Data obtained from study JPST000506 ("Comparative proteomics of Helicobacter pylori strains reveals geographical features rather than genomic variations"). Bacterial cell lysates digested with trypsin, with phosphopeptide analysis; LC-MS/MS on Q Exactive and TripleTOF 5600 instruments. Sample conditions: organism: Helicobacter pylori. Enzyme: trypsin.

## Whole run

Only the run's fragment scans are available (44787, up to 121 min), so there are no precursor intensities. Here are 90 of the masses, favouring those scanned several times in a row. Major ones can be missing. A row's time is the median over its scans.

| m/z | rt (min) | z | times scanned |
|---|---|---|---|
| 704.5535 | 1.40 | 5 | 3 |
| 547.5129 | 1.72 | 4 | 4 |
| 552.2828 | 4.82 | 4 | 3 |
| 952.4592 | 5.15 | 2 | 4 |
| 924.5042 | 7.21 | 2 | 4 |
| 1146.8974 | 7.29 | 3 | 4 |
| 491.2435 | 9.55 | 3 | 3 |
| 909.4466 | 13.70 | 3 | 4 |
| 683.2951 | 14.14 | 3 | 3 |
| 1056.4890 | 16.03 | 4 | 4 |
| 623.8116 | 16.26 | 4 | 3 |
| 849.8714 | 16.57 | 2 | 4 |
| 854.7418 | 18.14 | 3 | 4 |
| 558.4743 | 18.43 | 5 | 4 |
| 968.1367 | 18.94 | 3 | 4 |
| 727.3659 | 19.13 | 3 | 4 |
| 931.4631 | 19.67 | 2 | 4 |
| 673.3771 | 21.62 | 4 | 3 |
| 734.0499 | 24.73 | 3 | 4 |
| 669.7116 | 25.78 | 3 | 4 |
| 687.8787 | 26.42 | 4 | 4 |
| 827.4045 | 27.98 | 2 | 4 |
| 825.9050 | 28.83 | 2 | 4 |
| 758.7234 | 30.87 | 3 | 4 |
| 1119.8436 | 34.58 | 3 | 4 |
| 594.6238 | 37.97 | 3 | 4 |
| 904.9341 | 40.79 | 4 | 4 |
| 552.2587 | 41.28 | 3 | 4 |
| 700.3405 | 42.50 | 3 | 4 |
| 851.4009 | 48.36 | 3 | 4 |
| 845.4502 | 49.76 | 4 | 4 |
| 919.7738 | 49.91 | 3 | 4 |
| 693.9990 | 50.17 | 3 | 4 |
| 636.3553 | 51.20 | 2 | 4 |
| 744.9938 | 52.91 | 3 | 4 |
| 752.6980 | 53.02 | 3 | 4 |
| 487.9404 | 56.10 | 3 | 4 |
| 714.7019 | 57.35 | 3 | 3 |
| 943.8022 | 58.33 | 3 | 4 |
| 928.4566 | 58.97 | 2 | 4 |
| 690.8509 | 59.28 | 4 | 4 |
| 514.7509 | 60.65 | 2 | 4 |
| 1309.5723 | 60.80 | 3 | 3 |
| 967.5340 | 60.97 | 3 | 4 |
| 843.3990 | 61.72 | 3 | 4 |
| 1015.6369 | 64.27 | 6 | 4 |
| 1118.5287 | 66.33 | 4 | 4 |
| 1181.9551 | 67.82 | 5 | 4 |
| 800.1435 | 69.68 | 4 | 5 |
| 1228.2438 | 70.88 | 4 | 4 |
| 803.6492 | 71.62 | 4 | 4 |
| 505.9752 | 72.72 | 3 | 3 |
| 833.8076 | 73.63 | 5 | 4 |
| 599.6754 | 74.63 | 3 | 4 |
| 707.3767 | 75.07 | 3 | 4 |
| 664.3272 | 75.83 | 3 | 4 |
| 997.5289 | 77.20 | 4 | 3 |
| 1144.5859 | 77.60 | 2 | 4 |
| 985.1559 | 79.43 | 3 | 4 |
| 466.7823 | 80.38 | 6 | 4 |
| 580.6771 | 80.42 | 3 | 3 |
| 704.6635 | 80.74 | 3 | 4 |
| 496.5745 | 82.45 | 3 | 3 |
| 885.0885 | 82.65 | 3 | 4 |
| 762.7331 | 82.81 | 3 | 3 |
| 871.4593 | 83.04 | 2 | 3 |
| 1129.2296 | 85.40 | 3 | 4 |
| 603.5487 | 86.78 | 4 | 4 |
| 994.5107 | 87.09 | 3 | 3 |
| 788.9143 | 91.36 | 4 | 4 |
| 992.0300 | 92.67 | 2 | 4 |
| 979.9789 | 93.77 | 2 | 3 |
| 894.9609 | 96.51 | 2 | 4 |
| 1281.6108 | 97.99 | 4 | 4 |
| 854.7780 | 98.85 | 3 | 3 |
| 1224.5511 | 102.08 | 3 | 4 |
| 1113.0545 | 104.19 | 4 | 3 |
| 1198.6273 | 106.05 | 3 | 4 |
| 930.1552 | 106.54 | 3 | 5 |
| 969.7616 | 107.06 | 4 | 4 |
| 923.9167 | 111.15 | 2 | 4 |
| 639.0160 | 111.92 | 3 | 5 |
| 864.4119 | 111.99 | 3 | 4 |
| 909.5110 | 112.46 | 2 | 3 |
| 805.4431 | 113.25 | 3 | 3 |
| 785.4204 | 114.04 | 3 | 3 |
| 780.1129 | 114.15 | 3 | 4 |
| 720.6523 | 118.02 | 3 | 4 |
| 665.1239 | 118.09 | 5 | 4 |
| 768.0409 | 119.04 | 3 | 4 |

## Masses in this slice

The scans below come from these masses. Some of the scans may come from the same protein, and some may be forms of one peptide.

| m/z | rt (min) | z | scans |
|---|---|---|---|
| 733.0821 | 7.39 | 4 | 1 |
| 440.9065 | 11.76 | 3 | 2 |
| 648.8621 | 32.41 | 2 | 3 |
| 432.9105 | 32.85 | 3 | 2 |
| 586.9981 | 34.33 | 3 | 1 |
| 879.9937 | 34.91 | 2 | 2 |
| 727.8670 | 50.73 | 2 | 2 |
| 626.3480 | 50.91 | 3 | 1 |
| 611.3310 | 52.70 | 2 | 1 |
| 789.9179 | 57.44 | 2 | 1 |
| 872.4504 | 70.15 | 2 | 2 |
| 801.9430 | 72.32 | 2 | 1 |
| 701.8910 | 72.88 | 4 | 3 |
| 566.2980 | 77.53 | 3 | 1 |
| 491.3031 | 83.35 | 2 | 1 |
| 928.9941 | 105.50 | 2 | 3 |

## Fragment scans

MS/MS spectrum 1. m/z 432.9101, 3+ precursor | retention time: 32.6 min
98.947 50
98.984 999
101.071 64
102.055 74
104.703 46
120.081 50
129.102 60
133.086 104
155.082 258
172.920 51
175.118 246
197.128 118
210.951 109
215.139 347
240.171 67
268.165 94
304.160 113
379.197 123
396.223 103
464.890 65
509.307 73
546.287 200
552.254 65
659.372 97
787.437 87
Proposed peptides: {"ELPGIQLLEER": 0.50, "ELPGLQLLEER": 0.50}
Protein: Adenine phosphoribosyltransferase (apt, O25296)
Annotated peaks (best match): 101.071 [Imm-Q], 102.055 [a1], 175.118 [y1], 215.139 [a2], 268.165 [LPG internal], 304.160 [y2], 379.197 [b4-H2O], 396.223 [PGIQ internal], 509.307 [PGIQL internal], 546.287 [y4], 659.372 [y5], 787.437 [y6]

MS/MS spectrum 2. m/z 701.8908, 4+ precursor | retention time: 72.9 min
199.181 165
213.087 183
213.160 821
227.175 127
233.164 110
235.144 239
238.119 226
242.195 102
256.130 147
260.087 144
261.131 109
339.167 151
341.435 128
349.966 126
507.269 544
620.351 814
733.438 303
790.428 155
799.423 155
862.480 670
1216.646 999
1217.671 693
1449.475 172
Proposed peptides: {"LVITNLHAGLGANNVTPASVEIIFNAR": 0.60}
Protein: a variant or close relative of Succinyl-diaminopimelate desuccinylase (dapE, O25002), if the peptide is right
Annotated peaks: 199.181 [II-CO internal], 213.160 [b2], 227.175 [II internal], 238.119 [PAS-H2O internal], 256.130 [PAS internal], 507.269 [y4], 620.351 [y5], 733.438 [y6], 862.480 [y7]

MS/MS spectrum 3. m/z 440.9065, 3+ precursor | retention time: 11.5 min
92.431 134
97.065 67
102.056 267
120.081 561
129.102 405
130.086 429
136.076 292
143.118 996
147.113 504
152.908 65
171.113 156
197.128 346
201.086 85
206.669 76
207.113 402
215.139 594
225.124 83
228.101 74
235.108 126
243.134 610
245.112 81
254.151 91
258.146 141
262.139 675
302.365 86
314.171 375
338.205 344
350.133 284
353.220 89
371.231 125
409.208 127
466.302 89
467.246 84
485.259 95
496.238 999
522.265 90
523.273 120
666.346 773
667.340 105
Proposed peptides: {"EILEAVGISFDK": 0.99}
Protein: Small ribosomal subunit protein uS13 (rpsM, P56020)
Annotated peaks: 102.056 [a1], 120.081 [Imm-F], 129.102 [y1-H2O], 130.086 [y1-NH3], 143.118 [AV-CO internal], 147.113 [y1], 171.113 [AV internal], 201.086 [EA internal], 207.113 [SF-CO internal], 215.139 [a2], 225.124 [b2-H2O], 235.108 [SF internal], 243.134 [b2], 245.112 [y2-NH3], 258.146 [GIS internal], 262.139 [y2], 314.171 [LEA internal], 338.205 [b3-H2O], 350.133 [SFD internal], 409.208 [y3], 467.246 [b4-H2O], 485.259 [b4], 496.238 [y4], 666.346 [y6]

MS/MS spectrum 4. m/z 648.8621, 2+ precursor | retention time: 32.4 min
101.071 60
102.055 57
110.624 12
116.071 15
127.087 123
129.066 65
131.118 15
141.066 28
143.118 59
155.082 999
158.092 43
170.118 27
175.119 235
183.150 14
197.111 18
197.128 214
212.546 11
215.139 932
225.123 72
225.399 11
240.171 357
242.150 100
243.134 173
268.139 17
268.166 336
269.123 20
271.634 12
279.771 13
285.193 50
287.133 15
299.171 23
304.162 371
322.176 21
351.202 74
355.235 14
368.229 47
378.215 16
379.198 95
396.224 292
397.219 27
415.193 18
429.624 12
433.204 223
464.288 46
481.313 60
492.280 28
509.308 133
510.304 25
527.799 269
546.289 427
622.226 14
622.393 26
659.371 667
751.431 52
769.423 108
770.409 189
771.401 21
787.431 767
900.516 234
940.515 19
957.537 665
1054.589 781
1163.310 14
Proposed peptides: {"ELPGIQLLEER": 0.50, "ELPGLQLLEER": 0.50}
Protein: Adenine phosphoribosyltransferase (apt, O25296)
Annotated peaks (best match): 101.071 [Imm-Q], 102.055 [a1], 127.087 [PG-CO internal], 155.082 [PG internal], 158.092 [y1-NH3], 175.119 [y1], 215.139 [a2], 225.123 [b2-H2O], 242.150 [IQ internal], 243.134 [b2], 268.166 [LPG internal], 287.133 [y2-NH3], 299.171 [GIQ internal], 304.162 [y2], 322.176 [b3-H2O], 355.235 [IQL internal], 379.198 [b4-H2O], 396.224 [PGIQ internal], 415.193 [y3-H2O], 433.204 [y3], 492.280 [b5-H2O], 509.308 [PGIQL internal], 527.799 [y9++], 546.289 [y4], 622.393 [PGIQLL internal], 659.371 [y5], 751.431 [b7], 769.423 [y6-H2O], 770.409 [y6-NH3], 787.431 [y6], 900.516 [y7], 940.515 [y8-NH3], 957.537 [y8], 1054.589 [y9]

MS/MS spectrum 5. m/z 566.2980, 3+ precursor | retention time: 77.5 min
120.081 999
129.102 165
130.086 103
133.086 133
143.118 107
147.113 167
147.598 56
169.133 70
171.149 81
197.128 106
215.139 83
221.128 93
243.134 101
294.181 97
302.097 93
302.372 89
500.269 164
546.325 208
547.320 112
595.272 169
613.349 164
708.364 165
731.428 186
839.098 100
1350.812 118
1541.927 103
Proposed peptides: {"KEIEIQTFLDDAFK": 0.90}
Protein: 16S rRNA (Guanine(966)-N(2))-methyltransferase RsmD (B0X41_06020, A0AB36KCH6)
Annotated peaks: 120.081 [Imm-F], 129.102 [y1-H2O], 130.086 [y1-NH3], 147.113 [y1], 215.139 [EI-CO internal], 243.134 [EI internal], 294.181 [y2], 302.097 [DDA internal], 500.269 [b4], 595.272 [y5], 613.349 [b5], 708.364 [y6]

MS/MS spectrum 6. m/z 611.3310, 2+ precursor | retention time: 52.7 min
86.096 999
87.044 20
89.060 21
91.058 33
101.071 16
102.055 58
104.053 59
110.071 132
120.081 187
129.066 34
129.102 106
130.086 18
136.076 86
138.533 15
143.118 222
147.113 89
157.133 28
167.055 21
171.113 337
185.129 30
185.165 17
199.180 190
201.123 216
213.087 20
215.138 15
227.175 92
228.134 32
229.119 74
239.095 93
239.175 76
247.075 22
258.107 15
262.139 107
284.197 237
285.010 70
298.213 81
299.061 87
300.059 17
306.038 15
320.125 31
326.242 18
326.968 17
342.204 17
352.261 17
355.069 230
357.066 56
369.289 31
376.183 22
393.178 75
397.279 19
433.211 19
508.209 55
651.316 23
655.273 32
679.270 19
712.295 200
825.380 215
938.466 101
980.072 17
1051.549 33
Proposed peptides: {"VALLLGFDMDK": 0.99}
Protein: Protein-export membrane protein SecF (secF, A0AAW8XF72)
Annotated peaks: 86.096 [Imm-L/I], 104.053 [Imm-M], 120.081 [Imm-F], 129.102 [y1-H2O], 130.086 [y1-NH3], 143.118 [a2], 147.113 [y1], 157.133 [AL-CO internal], 171.113 [b2], 185.129 [AL internal], 199.180 [LL-CO internal], 227.175 [LL internal], 247.075 [DM internal], 262.139 [y2], 284.197 [b3], 298.213 [ALL internal], 320.125 [GFD internal], 369.289 [a4], 393.178 [y3], 397.279 [b4], 508.209 [y4], 655.273 [y5], 712.295 [y6], 825.380 [y7], 938.466 [y8], 1051.549 [y9]

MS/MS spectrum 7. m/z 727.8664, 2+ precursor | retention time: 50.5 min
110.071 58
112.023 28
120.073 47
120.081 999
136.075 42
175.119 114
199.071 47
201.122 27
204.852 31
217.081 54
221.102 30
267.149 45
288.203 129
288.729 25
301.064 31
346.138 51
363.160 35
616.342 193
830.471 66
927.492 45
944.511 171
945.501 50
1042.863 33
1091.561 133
Proposed peptides: {"ESFFNTLQAEIR": 0.99}
Protein: 16S rRNA (Guanine(966)-N(2))-methyltransferase RsmD (B0X41_06020, A0AB36KCH6)
Annotated peaks: 120.081 [Imm-F], 175.119 [y1], 199.071 [b2-H2O], 217.081 [b2], 288.203 [y2], 346.138 [b3-H2O], 616.342 [y5], 830.471 [y7], 927.492 [y8-NH3], 944.511 [y8]

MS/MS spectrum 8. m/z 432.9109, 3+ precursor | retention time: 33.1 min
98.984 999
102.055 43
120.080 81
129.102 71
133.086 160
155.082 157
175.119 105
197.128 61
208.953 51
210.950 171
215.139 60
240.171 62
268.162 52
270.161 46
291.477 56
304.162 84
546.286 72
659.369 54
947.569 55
Proposed peptides: {"ELPGIQLLEER": 0.45, "ELPGLQLLEER": 0.45}
Protein: Adenine phosphoribosyltransferase (apt, O25296)
Annotated peaks (best match): 102.055 [a1], 175.119 [y1], 215.139 [a2], 304.162 [y2], 546.286 [y4], 659.369 [y5]

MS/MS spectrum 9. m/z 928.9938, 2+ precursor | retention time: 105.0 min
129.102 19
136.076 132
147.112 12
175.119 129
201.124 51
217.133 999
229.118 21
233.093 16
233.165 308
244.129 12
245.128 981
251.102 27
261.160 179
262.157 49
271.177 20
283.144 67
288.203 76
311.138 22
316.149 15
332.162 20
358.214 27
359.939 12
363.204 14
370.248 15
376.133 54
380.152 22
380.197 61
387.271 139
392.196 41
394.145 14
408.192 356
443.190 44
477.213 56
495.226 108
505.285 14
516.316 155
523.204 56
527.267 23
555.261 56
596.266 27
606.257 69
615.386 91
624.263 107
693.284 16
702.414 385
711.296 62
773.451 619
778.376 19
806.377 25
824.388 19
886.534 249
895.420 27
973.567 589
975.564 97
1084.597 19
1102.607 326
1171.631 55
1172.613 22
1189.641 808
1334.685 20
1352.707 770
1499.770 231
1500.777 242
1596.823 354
Proposed peptides: {"IFPFYSESLASVEVLR": 0.99}
Protein: Large ribosomal subunit protein bL19 (rplS, P56044)
Annotated peaks: 136.076 [Imm-Y], 175.119 [y1], 201.124 [SL internal], 217.133 [FP-CO internal], 229.118 [VE internal], 233.093 [YS-H2O internal], 233.165 [a2], 245.128 [FP internal], 251.102 [YS internal], 261.160 [b2], 271.177 [y2-NH3], 283.144 [FY-CO internal], 288.203 [y2], 311.138 [FY internal], 316.149 [SVE internal], 358.214 [b3], 370.248 [y3-NH3], 387.271 [y3], 392.196 [FPF internal], 408.192 [PFY internal], 495.226 [PFYS internal], 505.285 [b4], 516.316 [y4], 555.261 [FPFY internal], 615.386 [y5], 624.263 [PFYSE internal], 702.414 [y6], 711.296 [PFYSES internal], 773.451 [y7], 886.534 [y8], 973.567 [y9], 1084.597 [y10-H2O], 1102.607 [y10], 1171.631 [y11-H2O], 1172.613 [y11-NH3], 1189.641 [y11], 1334.685 [y12-H2O], 1352.707 [y12], 1499.770 [y13], 1500.777 [y13 M+1], 1596.823 [y14]

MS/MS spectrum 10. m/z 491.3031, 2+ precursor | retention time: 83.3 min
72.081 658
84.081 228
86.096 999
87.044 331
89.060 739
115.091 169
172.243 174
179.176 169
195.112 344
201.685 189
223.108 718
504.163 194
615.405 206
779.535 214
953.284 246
Proposed peptides: {"(pyro)-QVVGIELLK": 0.30}
Protein: Thiamine-phosphate synthase (thiE, A0A1A9HEZ3), if the peptide is right
Annotated peaks: 72.081 [Imm-V], 84.081 [Imm-K-NH3], 86.096 [Imm-L/I], 615.405 [y5]

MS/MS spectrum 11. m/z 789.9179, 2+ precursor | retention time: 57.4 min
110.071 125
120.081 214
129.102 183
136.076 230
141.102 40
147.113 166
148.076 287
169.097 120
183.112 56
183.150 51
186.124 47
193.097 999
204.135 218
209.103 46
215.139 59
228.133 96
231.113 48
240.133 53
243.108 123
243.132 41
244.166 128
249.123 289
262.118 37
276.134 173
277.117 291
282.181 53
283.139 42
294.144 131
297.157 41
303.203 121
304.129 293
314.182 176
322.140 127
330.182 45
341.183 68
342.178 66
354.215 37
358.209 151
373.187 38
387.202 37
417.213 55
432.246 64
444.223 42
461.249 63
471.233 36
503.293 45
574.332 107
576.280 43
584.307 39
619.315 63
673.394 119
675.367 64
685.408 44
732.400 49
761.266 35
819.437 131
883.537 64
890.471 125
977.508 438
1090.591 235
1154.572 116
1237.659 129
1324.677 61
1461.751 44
Proposed peptides: {"GGVGAFLSASLNFNPK": 0.99}
Protein: Succinyl-diaminopimelate desuccinylase (dapE, O25002)
Annotated peaks: 120.081 [Imm-F], 129.102 [y1-H2O], 147.113 [y1], 186.124 [a3], 228.133 [VGA internal], 244.166 [y2], 276.134 [GAF internal], 314.182 [a5], 341.183 [y3-NH3], 342.178 [b5], 358.209 [y3], 471.233 [b6-H2O], 619.315 [y5], 732.400 [y6], 819.437 [y7], 890.471 [y8], 977.508 [y9], 1090.591 [y10], 1237.659 [y11]

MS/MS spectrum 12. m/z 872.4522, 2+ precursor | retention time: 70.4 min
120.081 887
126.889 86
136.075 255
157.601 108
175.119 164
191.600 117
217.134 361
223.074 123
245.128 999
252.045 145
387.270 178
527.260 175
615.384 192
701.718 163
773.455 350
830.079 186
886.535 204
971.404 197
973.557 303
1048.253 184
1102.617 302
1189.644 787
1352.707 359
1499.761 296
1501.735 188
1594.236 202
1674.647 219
Against scan 9, this peptide measures about 113.08 Da lighter. Shared peaks include scan 9's y5, y7, y8, y9, y10, y11, y12 and y13. Moved by the same mass: that scan's b3 to 245.128 (b2 here).
Proposed peptides: {"FPFYSESLASVEVLR": 0.99}
Protein: Large ribosomal subunit protein bL19 (rplS, P56044)
Annotated peaks: 120.081 [Imm-F], 136.075 [Imm-Y], 175.119 [y1], 217.134 [a2], 245.128 [b2], 387.270 [y3], 615.384 [y5], 773.455 [y7], 886.535 [y8], 973.557 [y9], 1102.617 [y10], 1189.644 [y11], 1352.707 [y12], 1499.761 [y13]

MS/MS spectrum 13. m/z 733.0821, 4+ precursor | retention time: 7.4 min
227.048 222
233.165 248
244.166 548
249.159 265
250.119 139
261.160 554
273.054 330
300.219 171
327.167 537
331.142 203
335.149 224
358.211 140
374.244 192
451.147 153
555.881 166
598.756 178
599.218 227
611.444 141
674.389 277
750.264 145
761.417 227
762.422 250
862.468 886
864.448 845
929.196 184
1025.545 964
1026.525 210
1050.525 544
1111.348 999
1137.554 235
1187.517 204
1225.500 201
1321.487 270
Proposed peptides: none found

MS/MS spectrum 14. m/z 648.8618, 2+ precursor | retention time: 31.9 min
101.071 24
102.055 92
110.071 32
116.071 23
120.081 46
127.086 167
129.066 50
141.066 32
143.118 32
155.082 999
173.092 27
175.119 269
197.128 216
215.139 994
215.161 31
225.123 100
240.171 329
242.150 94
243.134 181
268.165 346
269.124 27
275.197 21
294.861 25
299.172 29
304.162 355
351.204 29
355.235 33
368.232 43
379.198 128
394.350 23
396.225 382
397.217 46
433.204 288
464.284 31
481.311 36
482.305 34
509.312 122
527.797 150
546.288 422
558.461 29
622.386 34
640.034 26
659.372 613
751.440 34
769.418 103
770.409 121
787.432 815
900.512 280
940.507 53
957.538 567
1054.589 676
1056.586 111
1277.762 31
Proposed peptides: {"ELPGIQLLEER": 0.50, "ELPGLQLLEER": 0.50}
Protein: Adenine phosphoribosyltransferase (apt, O25296)
Annotated peaks (best match): 101.071 [Imm-Q], 102.055 [a1], 127.086 [PG-CO internal], 155.082 [PG internal], 175.119 [y1], 215.139 [a2], 225.123 [b2-H2O], 242.150 [IQ internal], 243.134 [b2], 268.165 [LPG internal], 299.172 [GIQ internal], 304.162 [y2], 355.235 [IQL internal], 379.198 [b4-H2O], 396.225 [PGIQ internal], 433.204 [y3], 509.312 [PGIQL internal], 527.797 [y9++], 546.288 [y4], 659.372 [y5], 751.440 [b7], 769.418 [y6-H2O], 770.409 [y6-NH3], 787.432 [y6], 900.512 [y7], 940.507 [y8-NH3], 957.538 [y8], 1054.589 [y9]

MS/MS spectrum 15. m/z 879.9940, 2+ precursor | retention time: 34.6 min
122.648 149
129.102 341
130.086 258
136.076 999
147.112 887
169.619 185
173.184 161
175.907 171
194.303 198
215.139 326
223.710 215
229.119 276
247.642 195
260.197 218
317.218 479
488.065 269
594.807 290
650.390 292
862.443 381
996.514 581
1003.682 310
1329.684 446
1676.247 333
Proposed peptides: {"RVEYALTYIYGIGLK": 0.90}
Protein: Small ribosomal subunit protein uS13 (rpsM, P56020)
Annotated peaks: 129.102 [y1-H2O], 130.086 [y1-NH3], 136.076 [Imm-Y], 147.112 [y1], 215.139 [LT internal], 229.119 [VE internal], 260.197 [y2], 317.218 [y3], 650.390 [y6], 996.514 [b8], 1329.684 [b11]

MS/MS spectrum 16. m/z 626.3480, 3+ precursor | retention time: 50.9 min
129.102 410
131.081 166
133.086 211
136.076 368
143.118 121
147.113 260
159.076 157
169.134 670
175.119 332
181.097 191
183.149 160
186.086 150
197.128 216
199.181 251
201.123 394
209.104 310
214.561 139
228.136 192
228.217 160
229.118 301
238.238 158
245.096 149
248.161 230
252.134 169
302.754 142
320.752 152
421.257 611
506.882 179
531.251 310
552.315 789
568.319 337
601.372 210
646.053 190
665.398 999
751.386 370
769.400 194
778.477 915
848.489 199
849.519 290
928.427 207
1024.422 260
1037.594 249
Proposed peptides: {"HALVFNSATSALLTLYR": 0.99}
Protein: UDP-4-amino-4,6-dideoxy-N-acetyl-beta-L-altrosamine transaminase (pseC, O25130)
Annotated peaks: 131.081 [SA-CO internal], 136.076 [Imm-Y], 159.076 [SA internal], 175.119 [y1], 209.104 [b2], 421.257 [b4], 552.315 [y4], 568.319 [b5], 665.398 [y5], 751.386 [b7-H2O], 769.400 [b7], 778.477 [y6], 849.519 [y7], 1037.594 [y9]

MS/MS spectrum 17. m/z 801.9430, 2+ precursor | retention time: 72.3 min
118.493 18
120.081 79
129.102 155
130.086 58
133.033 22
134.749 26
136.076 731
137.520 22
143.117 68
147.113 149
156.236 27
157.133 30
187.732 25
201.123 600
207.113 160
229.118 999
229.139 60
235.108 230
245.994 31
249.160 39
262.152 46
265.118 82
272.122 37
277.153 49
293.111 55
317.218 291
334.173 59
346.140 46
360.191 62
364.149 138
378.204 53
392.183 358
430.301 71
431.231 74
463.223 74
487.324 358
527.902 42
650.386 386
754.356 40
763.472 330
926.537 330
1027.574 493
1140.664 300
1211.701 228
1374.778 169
Compared with scan 15, this peptide measures about 156.10 Da lighter. Recurring here: scan 15's y1, y3 and y6.
Proposed peptides: {"VEYALTYIYGIGLK": 0.99}
Protein: Small ribosomal subunit protein uS13 (rpsM, P56020)
Annotated peaks: 129.102 [y1-H2O], 130.086 [y1-NH3], 136.076 [Imm-Y], 147.113 [y1], 201.123 [a2], 207.113 [YA-CO internal], 229.118 [b2], 235.108 [YA internal], 249.160 [YI-CO internal], 265.118 [TY internal], 277.153 [YI internal], 293.111 [EY internal], 317.218 [y3], 334.173 [IYG internal], 346.140 [EYA-H2O internal], 360.191 [LTY-H2O internal], 364.149 [EYA internal], 378.204 [LTY internal], 392.183 [b3], 430.301 [y4], 463.223 [b4], 487.324 [y5], 650.386 [y6], 763.472 [y7], 926.537 [y8], 1027.574 [y9], 1140.664 [y10], 1211.701 [y11], 1374.778 [y12]

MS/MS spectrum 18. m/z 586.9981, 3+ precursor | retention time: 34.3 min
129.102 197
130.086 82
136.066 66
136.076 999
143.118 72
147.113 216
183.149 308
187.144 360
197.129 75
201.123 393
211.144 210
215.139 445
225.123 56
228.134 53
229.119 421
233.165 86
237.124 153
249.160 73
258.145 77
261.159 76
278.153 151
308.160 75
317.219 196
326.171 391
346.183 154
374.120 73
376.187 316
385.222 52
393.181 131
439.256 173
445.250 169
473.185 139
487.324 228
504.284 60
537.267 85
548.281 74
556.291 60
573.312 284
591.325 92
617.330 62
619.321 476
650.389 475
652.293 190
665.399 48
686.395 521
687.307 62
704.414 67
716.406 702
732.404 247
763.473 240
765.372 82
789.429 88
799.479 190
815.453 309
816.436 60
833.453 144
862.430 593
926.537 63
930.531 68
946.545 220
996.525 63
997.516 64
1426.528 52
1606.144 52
Same neutral mass as scan 15, in a different charge state and at about the same time. The peaks in common include scan 15's b8, y1, y3 and y6.
Proposed peptides: {"RVEYALTYIYGIGLK": 0.99}
Protein: Small ribosomal subunit protein uS13 (rpsM, P56020)
Annotated peaks: 129.102 [y1-H2O], 130.086 [y1-NH3], 136.076 [Imm-Y], 147.113 [y1], 228.134 [GIG internal], 317.219 [y3], 385.222 [b3], 487.324 [y5], 548.281 [b4], 591.325 [a5], 619.321 [b5], 650.389 [y6], 704.414 [a6], 732.404 [b6], 763.473 [y7], 833.453 [b7], 926.537 [y8], 996.525 [b8]

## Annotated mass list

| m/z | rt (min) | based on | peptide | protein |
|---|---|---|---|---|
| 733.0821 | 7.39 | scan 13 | not assigned | - |
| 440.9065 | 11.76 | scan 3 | EILEAVGISFDK | rpsM |
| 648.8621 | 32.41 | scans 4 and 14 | ELPGIQLLEER (I or L uncertain) | apt |
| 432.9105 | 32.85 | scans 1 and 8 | ELPGIQLLEER (I or L uncertain) | apt |
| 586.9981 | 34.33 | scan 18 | RVEYALTYIYGIGLK | rpsM |
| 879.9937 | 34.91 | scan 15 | RVEYALTYIYGIGLK | rpsM |
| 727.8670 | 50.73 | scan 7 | ESFFNTLQAEIR | 16S rRNA (Guanine(966)-N(2))-methyltransferase RsmD (A0AB36KCH6) |
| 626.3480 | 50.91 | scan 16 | HALVFNSATSALLTLYR | pseC |
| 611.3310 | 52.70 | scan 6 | VALLLGFDMDK | secF |
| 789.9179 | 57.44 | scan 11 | GGVGAFLSASLNFNPK | dapE |
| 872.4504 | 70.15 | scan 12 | FPFYSESLASVEVLR | rplS |
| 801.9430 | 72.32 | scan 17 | VEYALTYIYGIGLK | rpsM |
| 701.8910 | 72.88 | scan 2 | LVITNLHAGLGANNVTPASVEIIFNAR (uncertain) | a variant or close relative of dapE, if the peptide is right |
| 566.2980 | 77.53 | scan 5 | KEIEIQTFLDDAFK | 16S rRNA (Guanine(966)-N(2))-methyltransferase RsmD (A0AB36KCH6) |
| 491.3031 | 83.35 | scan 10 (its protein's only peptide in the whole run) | (pyro)-QVVGIELLK (only a guess) | thiE, if the peptide is right (rests on one peptide) |
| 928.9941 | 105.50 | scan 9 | IFPFYSESLASVEVLR | rplS |

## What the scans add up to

- Scans 3, 15, 17 and 18: 3 peptides of Small ribosomal subunit protein uS13 (rpsM, P56020). These scans cover residues 14-28 and 32-43 of its 120 residues.
- Scans 5 and 7: 2 peptides of 16S rRNA (Guanine(966)-N(2))-methyltransferase RsmD (B0X41_06020, A0AB36KCH6). These scans cover residues 39-50 and 102-115 of its 200 residues.
- Scans 9 and 12: 2 peptides of Large ribosomal subunit protein bL19 (rplS, P56044). These scans cover residues 76-91 of its 118 residues.